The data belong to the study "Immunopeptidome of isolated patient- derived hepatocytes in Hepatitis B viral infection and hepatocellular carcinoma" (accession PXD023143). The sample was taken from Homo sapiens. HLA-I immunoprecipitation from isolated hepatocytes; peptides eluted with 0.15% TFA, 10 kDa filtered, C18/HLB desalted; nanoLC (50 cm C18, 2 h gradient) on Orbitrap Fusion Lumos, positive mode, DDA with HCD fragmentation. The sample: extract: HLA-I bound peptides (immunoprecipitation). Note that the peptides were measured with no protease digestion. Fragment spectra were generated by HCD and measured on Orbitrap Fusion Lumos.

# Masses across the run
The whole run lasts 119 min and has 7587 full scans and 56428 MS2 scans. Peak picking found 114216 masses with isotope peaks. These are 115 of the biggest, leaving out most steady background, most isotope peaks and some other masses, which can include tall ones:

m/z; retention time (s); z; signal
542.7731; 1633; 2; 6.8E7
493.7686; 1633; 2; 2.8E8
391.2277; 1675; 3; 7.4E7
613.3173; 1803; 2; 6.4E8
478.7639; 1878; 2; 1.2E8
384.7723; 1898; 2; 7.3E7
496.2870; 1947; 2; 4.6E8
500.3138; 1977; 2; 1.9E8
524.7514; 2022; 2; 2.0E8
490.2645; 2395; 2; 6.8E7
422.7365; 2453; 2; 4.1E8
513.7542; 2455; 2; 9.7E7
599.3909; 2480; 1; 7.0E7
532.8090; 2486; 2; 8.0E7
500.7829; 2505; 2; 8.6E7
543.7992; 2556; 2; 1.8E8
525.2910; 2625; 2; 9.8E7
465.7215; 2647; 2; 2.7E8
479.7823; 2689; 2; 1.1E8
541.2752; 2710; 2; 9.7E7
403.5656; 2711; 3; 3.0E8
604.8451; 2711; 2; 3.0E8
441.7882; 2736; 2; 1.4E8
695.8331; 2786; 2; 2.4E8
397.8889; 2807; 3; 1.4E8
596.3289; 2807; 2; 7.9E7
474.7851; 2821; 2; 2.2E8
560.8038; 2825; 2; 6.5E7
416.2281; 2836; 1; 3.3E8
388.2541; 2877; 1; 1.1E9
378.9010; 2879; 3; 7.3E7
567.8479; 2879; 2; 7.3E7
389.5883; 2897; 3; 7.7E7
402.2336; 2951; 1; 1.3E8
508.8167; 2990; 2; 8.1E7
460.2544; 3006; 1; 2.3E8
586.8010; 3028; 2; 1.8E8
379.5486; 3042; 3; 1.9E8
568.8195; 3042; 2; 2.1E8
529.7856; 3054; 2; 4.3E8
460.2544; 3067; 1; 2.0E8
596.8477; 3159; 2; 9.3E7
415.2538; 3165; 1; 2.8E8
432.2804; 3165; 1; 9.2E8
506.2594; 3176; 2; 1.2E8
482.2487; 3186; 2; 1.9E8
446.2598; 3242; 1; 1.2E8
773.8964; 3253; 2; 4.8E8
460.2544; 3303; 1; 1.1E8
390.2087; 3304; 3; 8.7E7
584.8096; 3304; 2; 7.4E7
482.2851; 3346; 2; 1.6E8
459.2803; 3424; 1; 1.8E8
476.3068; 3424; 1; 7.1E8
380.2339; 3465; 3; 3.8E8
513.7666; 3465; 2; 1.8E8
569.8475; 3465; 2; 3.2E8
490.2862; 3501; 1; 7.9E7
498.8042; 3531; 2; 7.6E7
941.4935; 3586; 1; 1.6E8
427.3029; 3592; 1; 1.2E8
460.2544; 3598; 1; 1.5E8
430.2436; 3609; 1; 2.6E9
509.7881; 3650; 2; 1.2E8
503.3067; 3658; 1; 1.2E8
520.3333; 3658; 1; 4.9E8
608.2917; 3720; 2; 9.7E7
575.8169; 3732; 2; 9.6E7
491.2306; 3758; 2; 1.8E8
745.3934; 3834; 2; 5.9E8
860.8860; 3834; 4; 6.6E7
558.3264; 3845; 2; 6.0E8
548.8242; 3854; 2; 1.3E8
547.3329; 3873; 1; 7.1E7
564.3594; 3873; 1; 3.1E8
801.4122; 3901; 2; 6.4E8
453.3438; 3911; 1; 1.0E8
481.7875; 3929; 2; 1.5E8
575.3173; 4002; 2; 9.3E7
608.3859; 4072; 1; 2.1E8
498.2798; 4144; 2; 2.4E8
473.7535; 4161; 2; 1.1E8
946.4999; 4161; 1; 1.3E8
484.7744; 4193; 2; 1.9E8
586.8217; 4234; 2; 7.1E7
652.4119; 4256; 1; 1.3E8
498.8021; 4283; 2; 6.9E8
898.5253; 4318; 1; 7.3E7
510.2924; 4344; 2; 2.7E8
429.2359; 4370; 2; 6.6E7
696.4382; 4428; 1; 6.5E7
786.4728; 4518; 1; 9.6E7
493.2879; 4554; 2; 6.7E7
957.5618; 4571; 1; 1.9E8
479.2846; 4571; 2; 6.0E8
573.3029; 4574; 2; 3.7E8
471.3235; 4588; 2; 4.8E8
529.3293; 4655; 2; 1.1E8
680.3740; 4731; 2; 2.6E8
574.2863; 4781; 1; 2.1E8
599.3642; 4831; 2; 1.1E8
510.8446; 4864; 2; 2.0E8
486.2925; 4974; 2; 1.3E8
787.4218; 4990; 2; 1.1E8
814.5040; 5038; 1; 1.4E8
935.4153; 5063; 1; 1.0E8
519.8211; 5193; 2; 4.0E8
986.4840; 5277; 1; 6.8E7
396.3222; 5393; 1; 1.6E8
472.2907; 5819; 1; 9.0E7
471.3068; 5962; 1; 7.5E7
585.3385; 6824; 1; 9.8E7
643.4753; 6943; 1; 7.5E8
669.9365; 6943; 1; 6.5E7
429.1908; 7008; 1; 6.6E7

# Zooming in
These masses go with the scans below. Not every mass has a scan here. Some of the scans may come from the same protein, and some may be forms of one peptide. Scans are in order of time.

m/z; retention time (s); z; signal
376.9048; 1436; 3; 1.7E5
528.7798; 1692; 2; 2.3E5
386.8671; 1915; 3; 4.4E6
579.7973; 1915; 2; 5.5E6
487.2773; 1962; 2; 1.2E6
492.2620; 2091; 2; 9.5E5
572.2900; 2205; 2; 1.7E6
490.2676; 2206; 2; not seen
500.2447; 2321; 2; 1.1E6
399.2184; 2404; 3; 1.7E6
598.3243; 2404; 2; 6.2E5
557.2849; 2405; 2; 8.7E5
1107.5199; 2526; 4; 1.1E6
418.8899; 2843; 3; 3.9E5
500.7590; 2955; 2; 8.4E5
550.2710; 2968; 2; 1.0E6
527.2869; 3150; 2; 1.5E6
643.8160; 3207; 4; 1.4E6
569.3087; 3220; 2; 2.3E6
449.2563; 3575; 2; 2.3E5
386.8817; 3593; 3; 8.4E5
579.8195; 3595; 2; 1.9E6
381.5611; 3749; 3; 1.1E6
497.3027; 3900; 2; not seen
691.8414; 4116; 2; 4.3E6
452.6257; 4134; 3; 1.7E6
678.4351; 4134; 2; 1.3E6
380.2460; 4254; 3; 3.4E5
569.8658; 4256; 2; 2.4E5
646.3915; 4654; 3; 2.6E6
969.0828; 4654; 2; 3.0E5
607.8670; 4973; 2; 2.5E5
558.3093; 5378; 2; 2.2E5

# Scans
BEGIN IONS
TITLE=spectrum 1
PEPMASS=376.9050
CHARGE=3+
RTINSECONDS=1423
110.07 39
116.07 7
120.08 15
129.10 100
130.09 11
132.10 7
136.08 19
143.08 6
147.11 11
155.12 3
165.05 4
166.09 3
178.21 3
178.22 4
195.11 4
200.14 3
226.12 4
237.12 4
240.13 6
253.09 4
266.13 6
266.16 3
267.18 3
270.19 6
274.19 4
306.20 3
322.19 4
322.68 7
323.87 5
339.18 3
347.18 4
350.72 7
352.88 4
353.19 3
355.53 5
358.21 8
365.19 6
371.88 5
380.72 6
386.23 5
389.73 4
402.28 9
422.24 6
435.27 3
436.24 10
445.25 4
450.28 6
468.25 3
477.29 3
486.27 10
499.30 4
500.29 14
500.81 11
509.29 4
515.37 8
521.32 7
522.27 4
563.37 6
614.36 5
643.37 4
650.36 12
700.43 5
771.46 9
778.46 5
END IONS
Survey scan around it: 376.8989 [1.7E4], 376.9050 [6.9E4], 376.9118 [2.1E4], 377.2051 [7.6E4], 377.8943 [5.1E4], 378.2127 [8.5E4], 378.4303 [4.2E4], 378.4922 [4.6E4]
Assignments: [(110.07, "Imm-H"), (120.08, "Imm-F"), (129.10, "y_1-H2O"), (130.09, "y_1-NH3"), (147.11, "y_1"), (322.19, "int. AHI"), (350.72, "y_5²⁺"), (386.23, "y_6²⁺"), (450.28, "y_3"), (500.81, "y_8²⁺"), (563.37, "y_4"), (700.43, "y_5"), (771.46, "y_6")]
Suggested sequence: KTKAHIRFK
P(correct): 99%
Protein: Inter-alpha-trypsin inhibitor heavy chain H4 (ITIH4, Q14624)

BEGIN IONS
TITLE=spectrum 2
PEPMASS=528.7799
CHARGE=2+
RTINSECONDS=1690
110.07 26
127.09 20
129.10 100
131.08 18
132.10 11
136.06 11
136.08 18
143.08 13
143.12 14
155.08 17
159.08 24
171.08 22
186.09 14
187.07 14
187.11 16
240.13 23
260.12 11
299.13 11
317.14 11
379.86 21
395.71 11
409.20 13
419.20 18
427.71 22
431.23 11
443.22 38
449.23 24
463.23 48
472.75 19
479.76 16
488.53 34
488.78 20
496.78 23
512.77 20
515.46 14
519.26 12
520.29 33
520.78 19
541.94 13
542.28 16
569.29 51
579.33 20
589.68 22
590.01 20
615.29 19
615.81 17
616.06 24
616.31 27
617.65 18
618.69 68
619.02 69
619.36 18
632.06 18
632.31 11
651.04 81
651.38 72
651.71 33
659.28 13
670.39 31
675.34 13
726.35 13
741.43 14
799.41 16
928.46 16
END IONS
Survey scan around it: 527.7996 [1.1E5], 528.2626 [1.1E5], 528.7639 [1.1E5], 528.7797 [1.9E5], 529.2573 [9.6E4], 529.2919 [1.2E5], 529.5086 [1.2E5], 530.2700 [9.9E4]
Assignments: [(110.07, "Imm-H"), (132.10, "y_1"), (240.13, "b_2-H2O"), (419.20, "b_7-NH3²⁺"), (427.71, "b_7²⁺"), (463.23, "b_8²⁺"), (496.78, "p-CH4SO²⁺"), (579.33, "b_5"), (615.29, "y_5"), (799.41, "y_7"), (928.46, "y_8")]
Suggested sequence: KELAHM[+15.9949]QAL
P(correct): 90%
Protein: Centrosomal protein of 120 kDa (CEP120, Q8N960)

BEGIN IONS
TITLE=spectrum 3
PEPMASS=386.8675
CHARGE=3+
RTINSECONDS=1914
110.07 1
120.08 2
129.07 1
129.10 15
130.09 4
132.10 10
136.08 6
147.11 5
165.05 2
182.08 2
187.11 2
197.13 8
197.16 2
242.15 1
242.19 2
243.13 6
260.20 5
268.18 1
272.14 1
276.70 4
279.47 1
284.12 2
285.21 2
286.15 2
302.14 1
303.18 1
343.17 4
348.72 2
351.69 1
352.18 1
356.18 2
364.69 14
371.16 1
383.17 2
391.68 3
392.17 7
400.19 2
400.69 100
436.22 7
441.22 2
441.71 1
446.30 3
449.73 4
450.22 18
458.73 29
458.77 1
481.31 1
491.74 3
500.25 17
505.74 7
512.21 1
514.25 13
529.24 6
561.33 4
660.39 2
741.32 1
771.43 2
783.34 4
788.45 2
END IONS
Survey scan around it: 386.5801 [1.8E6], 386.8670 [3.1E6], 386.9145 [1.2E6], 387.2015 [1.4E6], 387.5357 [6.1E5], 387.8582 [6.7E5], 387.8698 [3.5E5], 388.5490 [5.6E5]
Assignments: [(132.10, "y_1"), (242.15, "y_2-H2O"), (243.13, "y_2-NH3"), (272.14, "int. DR"), (286.15, "b_2"), (343.17, "b_5²⁺"), (391.68, "b_6-H2O²⁺"), (392.17, "b_6-NH3²⁺"), (400.19, "int. QDR"), (400.69, "b_6²⁺"), (441.22, "b_7-H2O²⁺"), (441.71, "b_7-NH3²⁺"), (450.22, "b_7²⁺"), (505.74, "b_8-NH3²⁺"), (512.21, "b_4-NH3"), (514.25, "b_8²⁺"), (529.24, "b_4"), (783.34, "b_6-NH3")]
Suggested sequence: REQDRDVQL
P(correct): 99%
Protein: tRNA 2'-phosphotransferase 1 (TRPT1, Q86TN4)

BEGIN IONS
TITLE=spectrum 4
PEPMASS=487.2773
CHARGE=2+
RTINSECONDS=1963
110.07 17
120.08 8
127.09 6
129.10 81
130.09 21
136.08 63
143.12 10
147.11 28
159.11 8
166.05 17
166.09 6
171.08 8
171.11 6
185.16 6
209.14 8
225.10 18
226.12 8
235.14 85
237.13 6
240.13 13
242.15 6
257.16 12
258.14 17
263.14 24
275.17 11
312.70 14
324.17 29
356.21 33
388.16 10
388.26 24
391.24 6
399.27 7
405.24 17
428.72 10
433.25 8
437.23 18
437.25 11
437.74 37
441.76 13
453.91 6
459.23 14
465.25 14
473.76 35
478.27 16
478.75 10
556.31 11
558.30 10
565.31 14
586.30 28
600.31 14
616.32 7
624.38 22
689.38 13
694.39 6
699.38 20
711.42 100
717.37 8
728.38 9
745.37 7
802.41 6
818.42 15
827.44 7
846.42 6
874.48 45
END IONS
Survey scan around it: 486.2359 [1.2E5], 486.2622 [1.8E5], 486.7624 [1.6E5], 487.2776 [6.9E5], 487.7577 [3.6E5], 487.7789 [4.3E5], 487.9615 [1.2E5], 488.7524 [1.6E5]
Assignments: [(110.07, "Imm-H"), (129.10, "y_1-H2O"), (130.09, "y_1-NH3"), (136.08, "Imm-Y"), (147.11, "y_1"), (209.14, "int. HV-CO"), (225.10, "int. SH"), (235.14, "a_2"), (237.13, "int. HV"), (242.15, "int. IQ"), (257.16, "y_2-H2O"), (258.14, "y_2-NH3"), (263.14, "b_2"), (275.17, "y_2"), (312.70, "y_5²⁺"), (324.17, "int. SHV"), (356.21, "y_6²⁺"), (388.16, "int. YSH"), (388.26, "y_3"), (437.25, "int. SHVI"), (437.74, "y_7²⁺"), (478.27, "p-H2O²⁺"), (558.30, "a_5"), (586.30, "b_5"), (624.38, "y_5"), (694.39, "y_6-NH3"), (699.38, "b_6"), (711.42, "y_6"), (827.44, "b_7"), (874.48, "y_7")]
Suggested sequence: VYSHVIQK
P(correct): 99%
Protein: L-serine dehydratase/L-threonine deaminase (SDS, P20132)

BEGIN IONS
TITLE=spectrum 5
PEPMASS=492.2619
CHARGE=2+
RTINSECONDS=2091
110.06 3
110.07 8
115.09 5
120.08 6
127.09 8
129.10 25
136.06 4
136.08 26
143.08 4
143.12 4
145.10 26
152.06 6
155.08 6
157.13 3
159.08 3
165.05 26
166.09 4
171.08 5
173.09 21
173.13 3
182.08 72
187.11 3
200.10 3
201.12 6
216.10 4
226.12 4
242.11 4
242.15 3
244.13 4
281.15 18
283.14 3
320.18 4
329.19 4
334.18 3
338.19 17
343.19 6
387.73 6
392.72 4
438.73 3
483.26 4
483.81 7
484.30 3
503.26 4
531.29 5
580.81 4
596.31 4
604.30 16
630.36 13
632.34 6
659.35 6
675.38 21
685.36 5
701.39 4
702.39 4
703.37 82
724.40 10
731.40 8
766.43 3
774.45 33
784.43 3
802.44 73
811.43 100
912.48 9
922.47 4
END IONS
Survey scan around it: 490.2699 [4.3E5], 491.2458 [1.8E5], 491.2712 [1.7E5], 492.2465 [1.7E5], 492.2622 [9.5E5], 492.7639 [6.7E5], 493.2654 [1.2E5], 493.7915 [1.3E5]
Assignments: [(136.08, "Imm-Y"), (145.10, "a_2"), (155.08, "b_2-H2O"), (173.09, "b_2"), (173.13, "int. TV-CO"), (182.08, "y_1"), (201.12, "int. TV"), (242.11, "b_3-H2O"), (281.15, "y_2"), (343.19, "b_7-H2O²⁺"), (392.72, "b_8-H2O²⁺"), (483.26, "p-H2O²⁺"), (503.26, "b_5"), (604.30, "b_6"), (675.38, "a_7"), (685.36, "b_7-H2O"), (703.37, "b_7"), (724.40, "y_6"), (774.45, "a_8"), (784.43, "b_8-H2O"), (802.44, "b_8"), (811.43, "y_7"), (912.48, "y_8")]
Suggested sequence: ATSSRTVVY
P(correct): 99%
Protein: Sideroflexin-5 (SFXN5, Q8TD22)

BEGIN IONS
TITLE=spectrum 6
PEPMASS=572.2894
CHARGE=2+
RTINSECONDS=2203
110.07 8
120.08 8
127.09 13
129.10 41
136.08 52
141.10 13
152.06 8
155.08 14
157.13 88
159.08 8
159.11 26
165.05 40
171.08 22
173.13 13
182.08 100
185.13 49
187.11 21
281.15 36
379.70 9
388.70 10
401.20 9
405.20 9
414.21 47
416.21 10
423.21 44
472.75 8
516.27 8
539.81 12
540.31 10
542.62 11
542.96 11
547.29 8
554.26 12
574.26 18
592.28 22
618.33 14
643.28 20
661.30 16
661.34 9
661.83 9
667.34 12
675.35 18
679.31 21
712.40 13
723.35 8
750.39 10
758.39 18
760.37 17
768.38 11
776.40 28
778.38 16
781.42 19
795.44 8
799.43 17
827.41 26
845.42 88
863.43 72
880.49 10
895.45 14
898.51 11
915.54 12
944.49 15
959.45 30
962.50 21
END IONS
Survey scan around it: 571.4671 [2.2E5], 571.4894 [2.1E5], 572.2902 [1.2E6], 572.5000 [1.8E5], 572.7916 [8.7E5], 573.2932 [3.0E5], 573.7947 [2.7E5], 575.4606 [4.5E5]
Assignments: [(136.08, "Imm-Y"), (157.13, "a_2"), (159.08, "int. GT"), (159.11, "int. SV-CO"), (182.08, "y_1"), (185.13, "b_2"), (187.11, "int. SV"), (281.15, "y_2"), (379.70, "b_8-H2O²⁺"), (388.70, "b_8²⁺"), (423.21, "b_9-H2O²⁺"), (472.75, "b_10-H2O²⁺"), (547.29, "b_5"), (618.33, "b_6"), (675.35, "b_7"), (712.40, "b_8-CH4SO"), (758.39, "b_8-H2O"), (776.40, "b_8"), (799.43, "b_9-CH4SO"), (845.42, "b_9-H2O"), (863.43, "b_9"), (895.45, "y_9-CH4SO"), (944.49, "b_10-H2O"), (959.45, "y_9"), (962.50, "b_10")]
Suggested sequence: ALSKM[+15.9949]AGTSVY
P(correct): 99%
Protein: L-serine dehydratase/L-threonine deaminase (SDS, P20132)

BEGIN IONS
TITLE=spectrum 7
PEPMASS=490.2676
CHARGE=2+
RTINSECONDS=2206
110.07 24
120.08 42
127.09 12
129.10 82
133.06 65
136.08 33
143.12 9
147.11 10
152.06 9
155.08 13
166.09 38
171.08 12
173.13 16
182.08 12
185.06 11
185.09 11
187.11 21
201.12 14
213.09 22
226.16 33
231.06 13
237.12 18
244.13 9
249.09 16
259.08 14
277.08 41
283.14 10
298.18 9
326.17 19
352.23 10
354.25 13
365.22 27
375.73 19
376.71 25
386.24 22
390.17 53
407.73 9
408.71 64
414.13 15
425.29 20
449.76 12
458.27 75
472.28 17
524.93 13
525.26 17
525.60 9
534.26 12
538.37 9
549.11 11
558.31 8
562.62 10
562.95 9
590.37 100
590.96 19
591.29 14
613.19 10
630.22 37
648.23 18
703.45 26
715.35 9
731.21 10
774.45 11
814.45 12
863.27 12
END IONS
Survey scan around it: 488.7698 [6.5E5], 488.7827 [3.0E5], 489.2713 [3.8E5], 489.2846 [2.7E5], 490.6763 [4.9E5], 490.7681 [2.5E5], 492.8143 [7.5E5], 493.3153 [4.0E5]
Assignments: [(120.08, "Imm-F"), (166.09, "y_1"), (213.09, "b_2-CH4SO"), (237.12, "y_2"), (249.09, "a_2"), (259.08, "b_2-H2O"), (277.08, "b_2"), (326.17, "b_3-CH4SO"), (352.23, "y_6²⁺"), (354.25, "int. PKK"), (365.22, "y_3"), (390.17, "b_3"), (407.73, "b_7²⁺"), (425.29, "int. PKKA"), (458.27, "p-CH4SO²⁺"), (590.37, "y_5"), (703.45, "y_6"), (814.45, "b_7")]
Suggested sequence: M[+15.9949]ELPKKAF
P(correct): 99%
Protein: Inter-alpha-trypsin inhibitor heavy chain H4 (ITIH4, Q14624)

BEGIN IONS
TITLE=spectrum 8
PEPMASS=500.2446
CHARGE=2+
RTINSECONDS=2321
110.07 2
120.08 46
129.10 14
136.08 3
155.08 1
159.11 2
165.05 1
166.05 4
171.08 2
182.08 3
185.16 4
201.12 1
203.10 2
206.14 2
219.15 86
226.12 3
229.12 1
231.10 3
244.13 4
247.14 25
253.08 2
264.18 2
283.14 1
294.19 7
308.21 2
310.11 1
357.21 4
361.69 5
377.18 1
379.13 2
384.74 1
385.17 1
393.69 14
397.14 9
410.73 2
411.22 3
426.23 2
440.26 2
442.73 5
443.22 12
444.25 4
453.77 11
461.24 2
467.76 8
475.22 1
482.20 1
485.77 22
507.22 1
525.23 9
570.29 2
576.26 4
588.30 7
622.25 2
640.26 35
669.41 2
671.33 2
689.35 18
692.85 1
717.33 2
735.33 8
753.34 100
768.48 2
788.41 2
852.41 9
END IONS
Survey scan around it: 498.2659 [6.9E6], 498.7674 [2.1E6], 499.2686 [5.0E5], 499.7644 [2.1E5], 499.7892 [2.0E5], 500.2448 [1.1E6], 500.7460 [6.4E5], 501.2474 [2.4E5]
Assignments: [(120.08, "Imm-F"), (166.05, "y_1"), (201.12, "int. ID-CO"), (219.15, "a_2"), (229.12, "int. ID"), (244.13, "int. DK"), (247.14, "b_2"), (253.08, "y_2"), (310.11, "y_3"), (357.21, "int. IDK"), (377.18, "y_7²⁺"), (379.13, "y_4-H2O"), (397.14, "y_4"), (461.24, "y_5-CH4SO"), (507.22, "y_5-H2O"), (525.23, "y_5"), (576.26, "y_6-CH4SO"), (622.25, "y_6-H2O"), (640.26, "y_6"), (689.35, "y_7-CH4SO"), (735.33, "y_7-H2O"), (753.34, "y_7"), (788.41, "y_8-CH4SO"), (852.41, "y_8")]
Suggested sequence: FVIDKSGSM[+15.9949]
P(correct): 99%
Protein: Inter-alpha-trypsin inhibitor heavy chain H4 (ITIH4, Q14624)

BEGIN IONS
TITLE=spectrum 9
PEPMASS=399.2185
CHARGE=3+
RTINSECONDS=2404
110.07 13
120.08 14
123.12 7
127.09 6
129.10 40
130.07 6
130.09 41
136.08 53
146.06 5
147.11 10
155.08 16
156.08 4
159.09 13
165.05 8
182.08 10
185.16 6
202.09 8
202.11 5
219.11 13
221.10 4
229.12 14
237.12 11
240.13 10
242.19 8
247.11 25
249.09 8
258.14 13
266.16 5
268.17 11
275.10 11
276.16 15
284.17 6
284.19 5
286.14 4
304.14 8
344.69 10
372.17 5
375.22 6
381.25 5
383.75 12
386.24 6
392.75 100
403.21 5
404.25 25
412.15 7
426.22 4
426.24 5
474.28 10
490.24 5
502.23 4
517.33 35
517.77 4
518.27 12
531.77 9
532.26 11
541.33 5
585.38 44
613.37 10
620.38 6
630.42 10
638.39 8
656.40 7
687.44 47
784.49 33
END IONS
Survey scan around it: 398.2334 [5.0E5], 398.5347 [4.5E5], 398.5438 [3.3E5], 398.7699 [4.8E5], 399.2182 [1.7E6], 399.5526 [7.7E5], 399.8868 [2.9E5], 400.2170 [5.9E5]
Assignments: [(127.09, "int. PG-CO"), (129.10, "y_1-H2O"), (130.09, "y_1-NH3"), (136.08, "Imm-Y"), (147.11, "y_1"), (155.08, "int. PG"), (221.10, "a_2"), (242.19, "int. IK"), (249.09, "b_2"), (258.14, "y_2-H2O"), (268.17, "int. PGI"), (276.16, "y_2"), (381.25, "int. PGII"), (383.75, "y_7-H2O²⁺"), (386.24, "y_3-H2O"), (392.75, "y_7²⁺"), (404.25, "y_3"), (412.15, "b_3"), (474.28, "y_8²⁺"), (502.23, "b_5-CH4SO"), (517.33, "y_4"), (630.42, "y_5"), (638.39, "int. PGIIKE"), (687.44, "y_6"), (784.49, "y_7")]
Suggested sequence: M[+15.9949]TYPGIIKEK
P(correct): 99%
Protein: Inter-alpha-trypsin inhibitor heavy chain H4 (ITIH4, Q14624)

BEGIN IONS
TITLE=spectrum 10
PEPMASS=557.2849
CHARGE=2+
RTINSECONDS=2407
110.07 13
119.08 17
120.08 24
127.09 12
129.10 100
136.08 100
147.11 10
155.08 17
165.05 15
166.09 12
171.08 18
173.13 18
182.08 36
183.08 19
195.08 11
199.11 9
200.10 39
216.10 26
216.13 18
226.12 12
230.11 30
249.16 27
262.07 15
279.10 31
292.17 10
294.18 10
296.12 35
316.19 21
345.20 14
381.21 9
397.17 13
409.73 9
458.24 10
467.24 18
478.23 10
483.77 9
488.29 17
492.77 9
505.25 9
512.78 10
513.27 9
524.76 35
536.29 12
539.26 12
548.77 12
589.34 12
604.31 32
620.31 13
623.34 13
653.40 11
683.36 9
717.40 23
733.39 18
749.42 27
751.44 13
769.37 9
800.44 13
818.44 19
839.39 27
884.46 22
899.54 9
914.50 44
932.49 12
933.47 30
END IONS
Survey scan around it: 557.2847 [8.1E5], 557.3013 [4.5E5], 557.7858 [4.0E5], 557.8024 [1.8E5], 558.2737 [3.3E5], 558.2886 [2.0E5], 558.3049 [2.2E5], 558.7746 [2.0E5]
Assignments: [(136.08, "Imm-Y"), (182.08, "y_1"), (230.11, "b_2"), (279.10, "y_2-NH3"), (296.12, "y_2"), (397.17, "y_3"), (409.73, "b_7²⁺"), (458.24, "b_8-NH3²⁺"), (488.29, "int. KM[+15.9949]VL"), (505.25, "b_4"), (548.77, "p-NH3²⁺"), (604.31, "b_5"), (653.40, "b_6-CH4SO"), (717.40, "b_6"), (800.44, "b_7-H2O"), (818.44, "b_7"), (884.46, "y_7"), (932.49, "b_8")]
Suggested sequence: TQKM[+15.9949]VLTNY
P(correct): 99%
Protein: Erbin (ERBIN, Q96RT1)
Probable second peptide in the scan: AQYKEISKF, charge 2, m/z 557.30; its peaks: y_1 166.09, b_2 200.10, y_2 294.18, y_3 381.21, b_5 620.31, y_5 623.34, b_6 733.39, y_6 751.44, y_7 914.50

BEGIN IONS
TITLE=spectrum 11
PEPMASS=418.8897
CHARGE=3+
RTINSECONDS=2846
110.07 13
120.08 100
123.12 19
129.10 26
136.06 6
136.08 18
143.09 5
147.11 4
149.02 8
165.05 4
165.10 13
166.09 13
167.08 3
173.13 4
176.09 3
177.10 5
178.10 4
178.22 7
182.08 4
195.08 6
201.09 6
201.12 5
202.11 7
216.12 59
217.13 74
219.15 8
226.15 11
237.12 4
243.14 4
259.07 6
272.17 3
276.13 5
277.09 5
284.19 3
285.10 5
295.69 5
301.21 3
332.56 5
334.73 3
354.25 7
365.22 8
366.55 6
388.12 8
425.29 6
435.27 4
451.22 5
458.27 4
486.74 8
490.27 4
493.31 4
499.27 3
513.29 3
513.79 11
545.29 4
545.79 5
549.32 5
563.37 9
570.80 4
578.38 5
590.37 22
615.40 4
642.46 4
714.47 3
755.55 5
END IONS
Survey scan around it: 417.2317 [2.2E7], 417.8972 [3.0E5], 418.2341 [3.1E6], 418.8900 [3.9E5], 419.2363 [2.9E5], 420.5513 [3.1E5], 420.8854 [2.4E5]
Against scan 7, the neutral mass is about 275.13 Da heavier. The peaks in common include scan 7's y_1, y_2, y_3 and y_5. Moved by the same mass, divided by the ion's charge: that scan's b_7²⁺ to 545.29 (b_9²⁺ here).
Assignments: [(120.08, "Imm-F"), (166.09, "y_1"), (237.12, "y_2"), (276.13, "b_2"), (295.69, "y_5²⁺"), (354.25, "int. PKK"), (365.22, "y_3"), (425.29, "int. PKKA"), (458.27, "y_8-CH4SO²⁺"), (490.27, "y_8²⁺"), (493.31, "y_4"), (545.29, "b_9²⁺"), (545.79, "y_9-NH3²⁺"), (590.37, "y_5")]
Suggested sequence: FQM[+15.9949]ELPKKAF
P(correct): 99%
Protein: Inter-alpha-trypsin inhibitor heavy chain H4 (ITIH4, Q14624)

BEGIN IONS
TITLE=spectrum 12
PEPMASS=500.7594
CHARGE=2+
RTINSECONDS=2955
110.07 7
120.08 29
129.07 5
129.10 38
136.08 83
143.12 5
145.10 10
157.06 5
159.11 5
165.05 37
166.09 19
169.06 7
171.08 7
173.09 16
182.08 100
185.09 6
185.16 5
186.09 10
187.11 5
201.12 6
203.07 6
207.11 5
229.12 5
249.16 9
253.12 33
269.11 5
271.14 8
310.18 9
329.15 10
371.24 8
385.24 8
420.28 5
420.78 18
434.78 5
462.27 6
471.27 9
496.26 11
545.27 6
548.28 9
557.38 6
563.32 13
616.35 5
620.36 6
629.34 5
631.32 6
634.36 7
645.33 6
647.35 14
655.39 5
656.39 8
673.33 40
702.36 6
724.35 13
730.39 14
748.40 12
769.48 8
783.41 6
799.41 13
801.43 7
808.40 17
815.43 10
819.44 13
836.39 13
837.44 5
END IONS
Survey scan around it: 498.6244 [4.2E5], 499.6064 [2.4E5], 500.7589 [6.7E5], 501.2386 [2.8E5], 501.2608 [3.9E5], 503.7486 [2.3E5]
Assignments: [(120.08, "Imm-F"), (136.08, "Imm-Y"), (145.10, "int. TA-CO"), (159.11, "int. SV-CO"), (169.06, "b_2-NH3"), (173.09, "int. TA"), (182.08, "y_1"), (186.09, "b_2"), (187.11, "int. SV"), (201.12, "int. VT"), (253.12, "y_2"), (462.27, "int. KFSV"), (548.28, "b_5"), (629.34, "b_6-H2O"), (647.35, "b_6"), (730.39, "b_7-H2O"), (748.40, "b_7"), (801.43, "b_8-H2O"), (815.43, "y_7"), (819.44, "b_8")]
Suggested sequence: GQKFSVTAY
P(correct): 99%
Protein: Cell surface hyaluronidase CEMIP2 (CEMIP2, Q9UHN6)
Probable second peptide in the scan: SDSRVQYF, charge 2, m/z 501.24; its peaks: y_1 166.09, b_2 203.07, y_2 329.15, b_5 545.27, b_6 673.33, y_6 799.41, b_7 836.39

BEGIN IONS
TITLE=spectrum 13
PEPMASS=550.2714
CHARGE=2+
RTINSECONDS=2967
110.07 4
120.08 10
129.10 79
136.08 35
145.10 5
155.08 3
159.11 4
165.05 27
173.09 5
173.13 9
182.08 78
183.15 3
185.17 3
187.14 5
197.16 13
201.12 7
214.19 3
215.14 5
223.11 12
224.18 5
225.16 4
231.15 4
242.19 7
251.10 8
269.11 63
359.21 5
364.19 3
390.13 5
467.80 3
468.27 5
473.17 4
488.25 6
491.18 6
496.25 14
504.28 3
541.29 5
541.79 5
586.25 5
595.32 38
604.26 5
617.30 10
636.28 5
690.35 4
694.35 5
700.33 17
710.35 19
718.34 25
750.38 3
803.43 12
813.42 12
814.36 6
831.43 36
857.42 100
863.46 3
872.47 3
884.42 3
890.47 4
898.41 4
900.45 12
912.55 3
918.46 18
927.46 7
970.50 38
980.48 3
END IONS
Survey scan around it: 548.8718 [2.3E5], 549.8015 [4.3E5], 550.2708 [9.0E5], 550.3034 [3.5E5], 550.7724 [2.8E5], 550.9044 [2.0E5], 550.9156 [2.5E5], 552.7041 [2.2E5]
Assignments: [(136.08, "Imm-Y"), (182.08, "y_1"), (251.10, "y_2-H2O"), (269.11, "y_2"), (359.21, "b_3"), (364.19, "y_3-H2O"), (390.13, "int. MEE"), (488.25, "b_4"), (491.18, "int. MEET"), (617.30, "b_5"), (690.35, "a_6"), (700.33, "b_6-H2O"), (718.34, "b_6"), (803.43, "a_7"), (813.42, "b_7-H2O"), (831.43, "b_7"), (890.47, "a_8"), (900.45, "b_8-H2O"), (918.46, "b_8")]
Suggested sequence: KVMEETLSY
P(correct): 99%
Protein: Arginase-1 (ARG1, P05089)
Probable second peptide in the scan: KIFDVGTRY, charge 2, m/z 549.80; its peaks: b_2 242.19, y_4 496.25, b_4 504.28, y_5 595.32, y_6 710.35, y_7 857.42, y_8 970.50

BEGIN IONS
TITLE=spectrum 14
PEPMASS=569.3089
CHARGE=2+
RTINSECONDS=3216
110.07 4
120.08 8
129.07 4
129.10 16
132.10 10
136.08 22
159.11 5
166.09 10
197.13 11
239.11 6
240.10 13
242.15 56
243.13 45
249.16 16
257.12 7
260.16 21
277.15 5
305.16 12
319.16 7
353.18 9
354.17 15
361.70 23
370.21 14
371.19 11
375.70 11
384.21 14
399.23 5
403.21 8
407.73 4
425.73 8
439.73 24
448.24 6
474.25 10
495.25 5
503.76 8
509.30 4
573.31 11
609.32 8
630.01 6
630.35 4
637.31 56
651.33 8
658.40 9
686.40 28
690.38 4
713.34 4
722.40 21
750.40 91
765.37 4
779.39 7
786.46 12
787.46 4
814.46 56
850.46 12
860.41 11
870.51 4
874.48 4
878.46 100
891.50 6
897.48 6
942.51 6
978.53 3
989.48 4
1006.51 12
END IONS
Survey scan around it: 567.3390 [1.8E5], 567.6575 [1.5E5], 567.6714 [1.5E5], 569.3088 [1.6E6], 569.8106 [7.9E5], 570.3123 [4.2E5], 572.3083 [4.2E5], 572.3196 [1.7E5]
Assignments: [(132.10, "y_1"), (136.08, "Imm-Y"), (242.15, "y_2-H2O"), (243.13, "y_2-NH3"), (249.16, "int. YL-CO"), (257.12, "int. QQ"), (260.16, "y_2"), (277.15, "int. YL"), (319.16, "b_5²⁺"), (370.21, "y_3-H2O"), (371.19, "y_3-NH3"), (375.70, "b_6²⁺"), (403.21, "b_3"), (439.73, "b_7²⁺"), (474.25, "b_4"), (495.25, "b_8-NH3²⁺"), (503.76, "b_8²⁺"), (573.31, "b_5-CH4SO"), (609.32, "a_5"), (637.31, "b_5"), (686.40, "b_6-CH4SO"), (722.40, "a_6"), (750.40, "b_6"), (814.46, "b_7-CH4SO"), (850.46, "a_7"), (874.48, "y_7-NH3"), (878.46, "b_7"), (891.50, "y_7"), (942.51, "b_8-CH4SO"), (989.48, "b_8-NH3"), (1006.51, "b_8")]
Suggested sequence: VM[+15.9949]RAYLQQL
P(correct): 99%
Protein: Actin-related protein 2/3 complex subunit 3 (ARPC3, O15145)

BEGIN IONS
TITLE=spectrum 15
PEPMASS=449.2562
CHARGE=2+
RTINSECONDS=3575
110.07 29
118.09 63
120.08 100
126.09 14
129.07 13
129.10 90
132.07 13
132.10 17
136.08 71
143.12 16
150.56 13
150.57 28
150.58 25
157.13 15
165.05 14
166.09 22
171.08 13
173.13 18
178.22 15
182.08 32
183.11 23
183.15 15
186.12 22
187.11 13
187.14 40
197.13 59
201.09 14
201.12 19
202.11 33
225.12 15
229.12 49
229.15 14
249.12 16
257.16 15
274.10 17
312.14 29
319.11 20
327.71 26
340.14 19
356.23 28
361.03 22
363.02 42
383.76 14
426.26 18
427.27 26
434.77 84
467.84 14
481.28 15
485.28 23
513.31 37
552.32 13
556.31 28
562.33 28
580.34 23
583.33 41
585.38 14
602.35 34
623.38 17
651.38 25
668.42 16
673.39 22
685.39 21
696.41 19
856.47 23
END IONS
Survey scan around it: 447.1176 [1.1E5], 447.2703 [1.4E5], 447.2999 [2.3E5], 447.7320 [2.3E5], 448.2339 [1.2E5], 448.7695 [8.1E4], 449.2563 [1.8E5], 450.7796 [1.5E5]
Assignments: [(118.09, "y_1"), (197.13, "a_2"), (225.12, "b_2"), (229.12, "y_2-H2O"), (481.28, "b_5"), (562.33, "b_6-H2O"), (580.34, "b_6"), (602.35, "y_6"), (623.38, "a_7"), (651.38, "b_7"), (673.39, "y_7")]
Suggested sequence: [-17.0265]-QLAGKVAEV
P(correct): 99%
Protein: Arginase-1 (ARG1, P05089)

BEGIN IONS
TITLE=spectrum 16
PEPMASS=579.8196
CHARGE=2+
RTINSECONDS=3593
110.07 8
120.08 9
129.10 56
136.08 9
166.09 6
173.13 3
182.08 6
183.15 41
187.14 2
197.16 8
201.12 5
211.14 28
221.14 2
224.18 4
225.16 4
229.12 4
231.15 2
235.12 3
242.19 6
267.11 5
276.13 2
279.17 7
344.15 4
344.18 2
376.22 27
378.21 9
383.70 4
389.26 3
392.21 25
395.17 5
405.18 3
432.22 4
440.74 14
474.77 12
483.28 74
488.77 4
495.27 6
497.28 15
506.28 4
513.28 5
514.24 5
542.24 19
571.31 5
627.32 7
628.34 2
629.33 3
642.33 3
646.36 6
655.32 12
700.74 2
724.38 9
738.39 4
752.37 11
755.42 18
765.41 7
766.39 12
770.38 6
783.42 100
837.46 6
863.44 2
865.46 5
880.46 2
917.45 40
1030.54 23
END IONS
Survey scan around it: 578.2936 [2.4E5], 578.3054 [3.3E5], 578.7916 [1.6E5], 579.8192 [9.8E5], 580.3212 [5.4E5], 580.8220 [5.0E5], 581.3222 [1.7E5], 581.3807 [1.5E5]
Assignments: [(110.07, "Imm-H"), (120.08, "Imm-F"), (166.09, "y_1"), (183.15, "int. PI-CO"), (211.14, "int. PI"), (224.18, "b_2-H2O"), (225.16, "b_2-NH3"), (235.12, "int. HP"), (242.19, "b_2"), (267.11, "int. EH"), (276.13, "int. FQ"), (279.17, "y_2"), (376.22, "y_3"), (383.70, "b_6-NH3²⁺"), (389.26, "b_3"), (392.21, "b_6²⁺"), (395.17, "int. QEH"), (405.18, "int. FQE"), (432.22, "b_7-NH3²⁺"), (440.74, "b_7²⁺"), (488.77, "b_8-NH3²⁺"), (495.27, "y_4-H2O"), (497.28, "b_8²⁺"), (513.28, "y_4"), (542.24, "int. FQEH"), (571.31, "p-NH3²⁺"), (629.33, "b_5-NH3"), (642.33, "y_5"), (646.36, "b_5"), (752.37, "y_6-H2O"), (755.42, "a_6"), (765.41, "b_6-H2O"), (766.39, "b_6-NH3"), (770.38, "y_6"), (783.42, "b_6"), (863.44, "b_7-NH3"), (880.46, "b_7"), (917.45, "y_7"), (1030.54, "y_8")]
Suggested sequence: KLFQEHPIF
P(correct): 99%
Protein: L-serine dehydratase/L-threonine deaminase (SDS, P20132)

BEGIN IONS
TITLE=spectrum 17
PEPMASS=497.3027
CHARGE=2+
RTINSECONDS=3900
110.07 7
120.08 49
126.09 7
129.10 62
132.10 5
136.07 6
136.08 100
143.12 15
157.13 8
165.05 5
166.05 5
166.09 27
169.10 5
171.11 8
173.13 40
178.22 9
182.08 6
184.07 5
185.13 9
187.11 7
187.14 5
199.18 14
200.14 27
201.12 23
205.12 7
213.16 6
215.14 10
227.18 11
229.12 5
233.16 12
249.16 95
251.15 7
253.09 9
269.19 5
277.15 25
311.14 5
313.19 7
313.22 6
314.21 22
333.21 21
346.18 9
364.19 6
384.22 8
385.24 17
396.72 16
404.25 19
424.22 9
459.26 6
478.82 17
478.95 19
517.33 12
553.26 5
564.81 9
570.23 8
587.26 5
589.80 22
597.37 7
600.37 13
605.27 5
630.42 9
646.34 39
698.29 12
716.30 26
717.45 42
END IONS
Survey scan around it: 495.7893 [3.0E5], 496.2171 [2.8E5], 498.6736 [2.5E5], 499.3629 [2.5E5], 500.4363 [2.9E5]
Assignments: [(136.08, "Imm-Y"), (187.11, "y_2-H2O"), (205.12, "y_2"), (249.16, "a_2"), (277.15, "b_2"), (313.22, "int. IAK"), (314.21, "int. LSL"), (333.21, "y_3"), (346.18, "b_3-H2O"), (364.19, "b_3"), (385.24, "int. SLIA"), (404.25, "y_4"), (459.26, "b_4-H2O"), (517.33, "y_5"), (630.42, "y_6"), (717.45, "y_7")]
Suggested sequence: YLSLIAKSV
P(correct): 99%
Protein: Plakophilin-2 (PKP2, Q99959)

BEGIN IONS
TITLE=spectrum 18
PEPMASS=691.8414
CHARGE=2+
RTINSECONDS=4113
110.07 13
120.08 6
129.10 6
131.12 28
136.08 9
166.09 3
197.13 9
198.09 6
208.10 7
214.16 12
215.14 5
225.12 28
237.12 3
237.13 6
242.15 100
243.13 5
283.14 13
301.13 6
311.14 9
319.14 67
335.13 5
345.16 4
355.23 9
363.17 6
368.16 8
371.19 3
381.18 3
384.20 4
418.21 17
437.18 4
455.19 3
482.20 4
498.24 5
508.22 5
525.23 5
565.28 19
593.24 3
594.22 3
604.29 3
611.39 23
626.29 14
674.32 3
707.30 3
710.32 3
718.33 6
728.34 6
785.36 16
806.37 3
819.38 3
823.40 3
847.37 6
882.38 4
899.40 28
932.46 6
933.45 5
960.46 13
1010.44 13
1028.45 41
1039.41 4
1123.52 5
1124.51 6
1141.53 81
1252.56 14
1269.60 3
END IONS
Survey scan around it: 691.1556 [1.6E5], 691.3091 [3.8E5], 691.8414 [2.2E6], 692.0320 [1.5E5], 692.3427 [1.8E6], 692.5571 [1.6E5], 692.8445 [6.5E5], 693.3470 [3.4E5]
Assignments: [(110.07, "Imm-H"), (120.08, "Imm-F"), (136.08, "Imm-Y"), (214.16, "a_2"), (215.14, "int. IE-CO"), (225.12, "b_2-NH3"), (237.13, "int. VH"), (242.15, "b_2"), (243.13, "int. IE"), (283.14, "int. YF-CO"), (301.13, "y_2-H2O"), (311.14, "int. YF"), (319.14, "y_2"), (335.13, "int. NGY"), (355.23, "b_3"), (368.16, "int. GYF"), (371.19, "int. QIE"), (384.20, "int. FVH"), (418.21, "y_3"), (482.20, "int. NGYF"), (565.28, "y_4"), (626.29, "y_10-H2O²⁺"), (728.34, "y_5"), (785.36, "y_6"), (882.38, "y_7-NH3"), (899.40, "y_7"), (1010.44, "y_8-H2O"), (1028.45, "y_8"), (1123.52, "y_9-H2O"), (1124.51, "y_9-NH3"), (1141.53, "y_9"), (1252.56, "y_10-NH3"), (1269.60, "y_10")]
Suggested sequence: IQIENGYFVHY
P(correct): 99%
Protein: Inter-alpha-trypsin inhibitor heavy chain H4 (ITIH4, Q14624)

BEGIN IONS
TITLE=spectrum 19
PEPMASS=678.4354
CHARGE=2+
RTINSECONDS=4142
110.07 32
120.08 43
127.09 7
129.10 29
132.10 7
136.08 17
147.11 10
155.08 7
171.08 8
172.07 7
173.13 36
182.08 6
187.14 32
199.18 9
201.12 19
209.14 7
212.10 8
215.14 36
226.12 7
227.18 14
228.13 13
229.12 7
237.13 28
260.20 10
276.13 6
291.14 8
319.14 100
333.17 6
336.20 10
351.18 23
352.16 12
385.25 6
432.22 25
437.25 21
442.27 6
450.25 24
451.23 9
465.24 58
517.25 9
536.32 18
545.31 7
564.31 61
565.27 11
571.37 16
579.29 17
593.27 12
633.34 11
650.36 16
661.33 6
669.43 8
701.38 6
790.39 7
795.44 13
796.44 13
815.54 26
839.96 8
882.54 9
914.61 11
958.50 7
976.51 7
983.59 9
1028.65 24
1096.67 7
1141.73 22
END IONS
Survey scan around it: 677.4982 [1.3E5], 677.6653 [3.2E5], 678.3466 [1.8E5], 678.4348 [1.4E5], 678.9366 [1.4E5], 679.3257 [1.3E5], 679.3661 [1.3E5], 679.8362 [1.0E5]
Assignments: [(129.10, "y_1-H2O"), (147.11, "y_1"), (187.14, "a_2"), (215.14, "b_2"), (260.20, "y_2"), (442.27, "b_4"), (571.37, "y_10²⁺"), (669.43, "p-H2O²⁺"), (815.54, "y_7"), (914.61, "y_8"), (983.59, "b_9"), (1028.65, "y_9"), (1096.67, "b_10"), (1141.73, "y_10")]
Suggested sequence: TLLNVSKLNILK
P(correct): 99%
Protein: Large ribosomal subunit protein uL4 (RPL4, P36578)

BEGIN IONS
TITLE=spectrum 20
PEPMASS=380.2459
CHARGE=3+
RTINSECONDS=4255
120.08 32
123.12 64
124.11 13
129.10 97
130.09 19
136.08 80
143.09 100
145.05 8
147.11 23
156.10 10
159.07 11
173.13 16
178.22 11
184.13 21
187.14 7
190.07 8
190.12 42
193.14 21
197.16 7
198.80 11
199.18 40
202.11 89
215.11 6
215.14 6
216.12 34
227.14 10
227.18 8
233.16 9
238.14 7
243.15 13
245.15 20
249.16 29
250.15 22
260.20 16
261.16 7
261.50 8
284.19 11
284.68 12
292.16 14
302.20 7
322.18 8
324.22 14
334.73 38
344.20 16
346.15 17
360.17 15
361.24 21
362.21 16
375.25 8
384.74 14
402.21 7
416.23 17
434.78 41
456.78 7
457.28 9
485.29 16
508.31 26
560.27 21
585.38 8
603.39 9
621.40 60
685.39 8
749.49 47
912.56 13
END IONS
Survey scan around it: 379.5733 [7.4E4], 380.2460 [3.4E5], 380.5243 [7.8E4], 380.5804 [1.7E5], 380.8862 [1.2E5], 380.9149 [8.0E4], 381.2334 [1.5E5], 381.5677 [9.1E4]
Assignments: [(120.08, "Imm-F"), (129.10, "y_1-H2O"), (130.09, "y_1-NH3"), (136.08, "Imm-Y"), (147.11, "y_1"), (199.18, "a_2"), (227.18, "b_2"), (260.20, "y_2"), (302.20, "y_5-H2O²⁺"), (344.20, "int. LFT-H2O"), (361.24, "y_3"), (362.21, "int. LFT"), (375.25, "y_6²⁺"), (456.78, "y_7²⁺"), (508.31, "y_4"), (603.39, "y_5-H2O"), (621.40, "y_5"), (749.49, "y_6"), (912.56, "y_7")]
Suggested sequence: LLYKLFTLK
P(correct): 99%
Protein: Pre-mRNA-splicing factor 38B (PRPF38B, Q5VTL8)

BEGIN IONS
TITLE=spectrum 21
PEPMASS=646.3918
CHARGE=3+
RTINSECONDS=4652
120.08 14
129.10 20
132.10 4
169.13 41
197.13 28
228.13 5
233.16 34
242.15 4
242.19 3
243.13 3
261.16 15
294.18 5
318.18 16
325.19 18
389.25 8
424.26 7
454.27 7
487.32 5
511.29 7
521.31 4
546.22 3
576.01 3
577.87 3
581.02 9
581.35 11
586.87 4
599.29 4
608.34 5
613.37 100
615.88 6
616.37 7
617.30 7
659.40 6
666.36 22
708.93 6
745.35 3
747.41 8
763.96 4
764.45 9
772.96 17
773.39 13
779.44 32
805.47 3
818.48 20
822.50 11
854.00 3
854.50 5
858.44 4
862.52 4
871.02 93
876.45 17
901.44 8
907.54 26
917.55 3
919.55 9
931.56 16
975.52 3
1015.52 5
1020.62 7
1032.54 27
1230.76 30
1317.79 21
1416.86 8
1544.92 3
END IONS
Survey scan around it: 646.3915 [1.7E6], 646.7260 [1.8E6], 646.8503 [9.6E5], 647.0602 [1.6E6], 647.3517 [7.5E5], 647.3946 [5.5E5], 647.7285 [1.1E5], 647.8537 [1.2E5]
Assignments: [(132.10, "y_1"), (169.13, "a_2"), (197.13, "b_2"), (228.13, "int. VQ"), (242.19, "int. IK"), (294.18, "b_3"), (325.19, "int. PVQ"), (424.26, "int. PVQV"), (454.27, "y_8²⁺"), (511.29, "int. PVQVS"), (521.31, "b_5"), (581.02, "y_16³⁺"), (581.35, "y_16³⁺ isotope"), (608.34, "int. PPVQVS"), (613.37, "y_17³⁺"), (615.88, "y_11²⁺"), (659.40, "y_12²⁺"), (666.36, "y_6"), (708.93, "y_13²⁺"), (763.96, "y_14-H2O²⁺"), (764.45, "y_14-NH3²⁺"), (772.96, "y_14²⁺"), (779.44, "y_7"), (822.50, "y_15²⁺"), (862.52, "y_16-NH3²⁺"), (871.02, "y_16²⁺"), (907.54, "y_8"), (917.55, "b_9"), (919.55, "y_17²⁺"), (1020.62, "y_9"), (1230.76, "y_11"), (1317.79, "y_12"), (1416.86, "y_13"), (1544.92, "y_14")]
Suggested sequence: VPPVQVSPLIKLGRYSAL
P(correct): 99%
Protein: ATP synthase F(0) complex subunit e, mitochondrial (ATP5ME, P56385)
Probable second peptide in the scan: FLGVEMEKVQL, charge 2, m/z 646.85; its peaks: b_2 261.16, b_3 318.18, y_4 487.32, y_6 747.41, y_7 876.45, y_8 975.52, y_9 1032.54

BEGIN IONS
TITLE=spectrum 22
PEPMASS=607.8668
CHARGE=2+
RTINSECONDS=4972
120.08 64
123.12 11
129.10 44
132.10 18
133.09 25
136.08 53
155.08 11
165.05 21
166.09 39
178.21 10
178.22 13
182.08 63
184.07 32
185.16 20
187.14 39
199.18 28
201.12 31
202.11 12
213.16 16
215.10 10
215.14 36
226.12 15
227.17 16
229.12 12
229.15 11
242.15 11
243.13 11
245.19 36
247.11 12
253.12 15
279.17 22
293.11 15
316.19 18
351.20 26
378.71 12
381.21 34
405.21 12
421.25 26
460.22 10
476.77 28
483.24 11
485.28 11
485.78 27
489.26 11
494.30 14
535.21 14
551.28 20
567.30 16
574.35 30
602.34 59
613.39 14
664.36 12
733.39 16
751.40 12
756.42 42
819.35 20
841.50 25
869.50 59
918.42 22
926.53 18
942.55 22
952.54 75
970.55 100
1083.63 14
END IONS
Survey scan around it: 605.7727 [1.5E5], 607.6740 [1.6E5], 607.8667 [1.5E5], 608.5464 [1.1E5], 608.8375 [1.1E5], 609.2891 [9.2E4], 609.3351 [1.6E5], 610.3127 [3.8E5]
Assignments: [(120.08, "Imm-F"), (132.10, "y_1"), (227.17, "y_2-H2O"), (245.19, "y_2"), (378.71, "b_7²⁺"), (476.77, "b_9-H2O²⁺"), (485.78, "b_9²⁺"), (489.26, "b_4"), (574.35, "a_5"), (602.34, "b_5"), (613.39, "y_6"), (756.42, "b_7"), (841.50, "a_8"), (869.50, "b_8"), (942.55, "a_9"), (952.54, "b_9-H2O"), (970.55, "b_9"), (1083.63, "b_10")]
Suggested sequence: AFRNIPGITLL
P(correct): 95%
Protein: Large ribosomal subunit protein uL4 (RPL4, P36578)

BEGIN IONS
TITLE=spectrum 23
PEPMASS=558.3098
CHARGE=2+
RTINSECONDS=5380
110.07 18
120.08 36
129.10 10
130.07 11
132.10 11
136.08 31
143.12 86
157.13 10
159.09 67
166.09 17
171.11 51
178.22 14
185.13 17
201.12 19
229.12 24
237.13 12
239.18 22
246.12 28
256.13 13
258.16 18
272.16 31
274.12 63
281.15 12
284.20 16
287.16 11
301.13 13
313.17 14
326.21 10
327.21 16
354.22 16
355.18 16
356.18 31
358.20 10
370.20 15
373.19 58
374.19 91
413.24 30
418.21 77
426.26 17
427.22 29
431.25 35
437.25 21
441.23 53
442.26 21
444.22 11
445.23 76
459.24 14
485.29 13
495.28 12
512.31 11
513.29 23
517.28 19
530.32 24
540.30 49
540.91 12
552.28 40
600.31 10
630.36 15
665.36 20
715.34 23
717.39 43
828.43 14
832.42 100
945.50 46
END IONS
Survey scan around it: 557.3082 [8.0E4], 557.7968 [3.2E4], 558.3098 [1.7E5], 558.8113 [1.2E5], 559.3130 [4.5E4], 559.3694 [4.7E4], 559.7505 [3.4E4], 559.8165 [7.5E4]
Assignments: [(110.07, "Imm-H"), (136.08, "Imm-Y"), (143.12, "a_2"), (171.11, "b_2"), (281.15, "y_2"), (284.20, "b_3"), (418.21, "y_3"), (437.25, "int. SLVH"), (517.28, "y_4"), (630.36, "y_5"), (717.39, "y_6"), (832.42, "y_7"), (945.50, "y_8")]
Suggested sequence: GLIDSLVHYV
P(correct): 99%
Protein: Plakophilin-2 (PKP2, Q99959)

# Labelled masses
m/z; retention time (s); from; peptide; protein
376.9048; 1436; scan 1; KTKAHIRFK; ITIH4
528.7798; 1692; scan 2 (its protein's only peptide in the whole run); KELAHM[+15.9949]QAL; CEP120 (rests on one peptide)
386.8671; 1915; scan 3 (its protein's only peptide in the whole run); REQDRDVQL; TRPT1 (rests on one peptide)
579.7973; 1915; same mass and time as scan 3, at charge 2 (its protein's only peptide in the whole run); REQDRDVQL; TRPT1 (rests on one peptide)
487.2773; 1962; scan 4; VYSHVIQK; SDS
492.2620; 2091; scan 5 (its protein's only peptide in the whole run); ATSSRTVVY; SFXN5 (rests on one peptide)
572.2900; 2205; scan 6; ALSKM[+15.9949]AGTSVY; SDS
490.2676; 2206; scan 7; M[+15.9949]ELPKKAF; ITIH4
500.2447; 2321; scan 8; FVIDKSGSM[+15.9949]; ITIH4
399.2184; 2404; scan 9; M[+15.9949]TYPGIIKEK; ITIH4
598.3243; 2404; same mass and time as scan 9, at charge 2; M[+15.9949]TYPGIIKEK; ITIH4
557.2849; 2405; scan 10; TQKM[+15.9949]VLTNY; ERBIN
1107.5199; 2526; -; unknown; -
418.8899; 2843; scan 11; FQM[+15.9949]ELPKKAF; ITIH4
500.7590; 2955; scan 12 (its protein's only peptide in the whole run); GQKFSVTAY; CEMIP2 (rests on one peptide)
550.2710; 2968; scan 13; KVMEETLSY; ARG1
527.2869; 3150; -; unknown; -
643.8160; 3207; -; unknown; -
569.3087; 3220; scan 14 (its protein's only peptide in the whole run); VM[+15.9949]RAYLQQL; ARPC3 (rests on one peptide)
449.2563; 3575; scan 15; [-17.0265]-QLAGKVAEV; ARG1
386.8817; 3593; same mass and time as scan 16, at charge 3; KLFQEHPIF; SDS
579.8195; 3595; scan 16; KLFQEHPIF; SDS
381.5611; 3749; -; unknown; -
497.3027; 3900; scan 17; YLSLIAKSV; PKP2
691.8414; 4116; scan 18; IQIENGYFVHY; ITIH4
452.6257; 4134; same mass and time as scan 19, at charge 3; TLLNVSKLNILK; RPL4
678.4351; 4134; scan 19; TLLNVSKLNILK; RPL4
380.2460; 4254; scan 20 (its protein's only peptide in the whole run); LLYKLFTLK; PRPF38B (rests on one peptide)
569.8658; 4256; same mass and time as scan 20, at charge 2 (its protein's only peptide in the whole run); LLYKLFTLK; PRPF38B (rests on one peptide)
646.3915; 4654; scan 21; VPPVQVSPLIKLGRYSAL; ATP5ME
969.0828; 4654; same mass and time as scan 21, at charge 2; VPPVQVSPLIKLGRYSAL; ATP5ME
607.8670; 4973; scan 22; AFRNIPGITLL; RPL4
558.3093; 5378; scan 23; GLIDSLVHYV; PKP2

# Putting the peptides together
- Scans 1, 7, 8, 9, 11 and 18: 6 peptides of Inter-alpha-trypsin inhibitor heavy chain H4 (ITIH4, Q14624). These scans cover residues 69-78, 89-98, 208-216, 252-262 and 277-285 of its 930 residues.
- Scans 4, 6 and 16: 3 peptides of L-serine dehydratase/L-threonine deaminase (SDS, P20132). These scans cover residues 18-28, 234-242 and 277-284 of its 328 residues.
- Scans 13 and 15: 2 peptides of Arginase-1 (ARG1, P05089). These scans cover residues 79-87 and 210-218 of its 322 residues.
- Scans 17 and 23: 2 peptides of Plakophilin-2 (PKP2, Q99959). These scans cover residues 581-590 and 686-694 of its 881 residues.
- Scans 19 and 22: 2 peptides of Large ribosomal subunit protein uL4 (RPL4, P36578). These scans cover residues 220-239 of its 427 residues.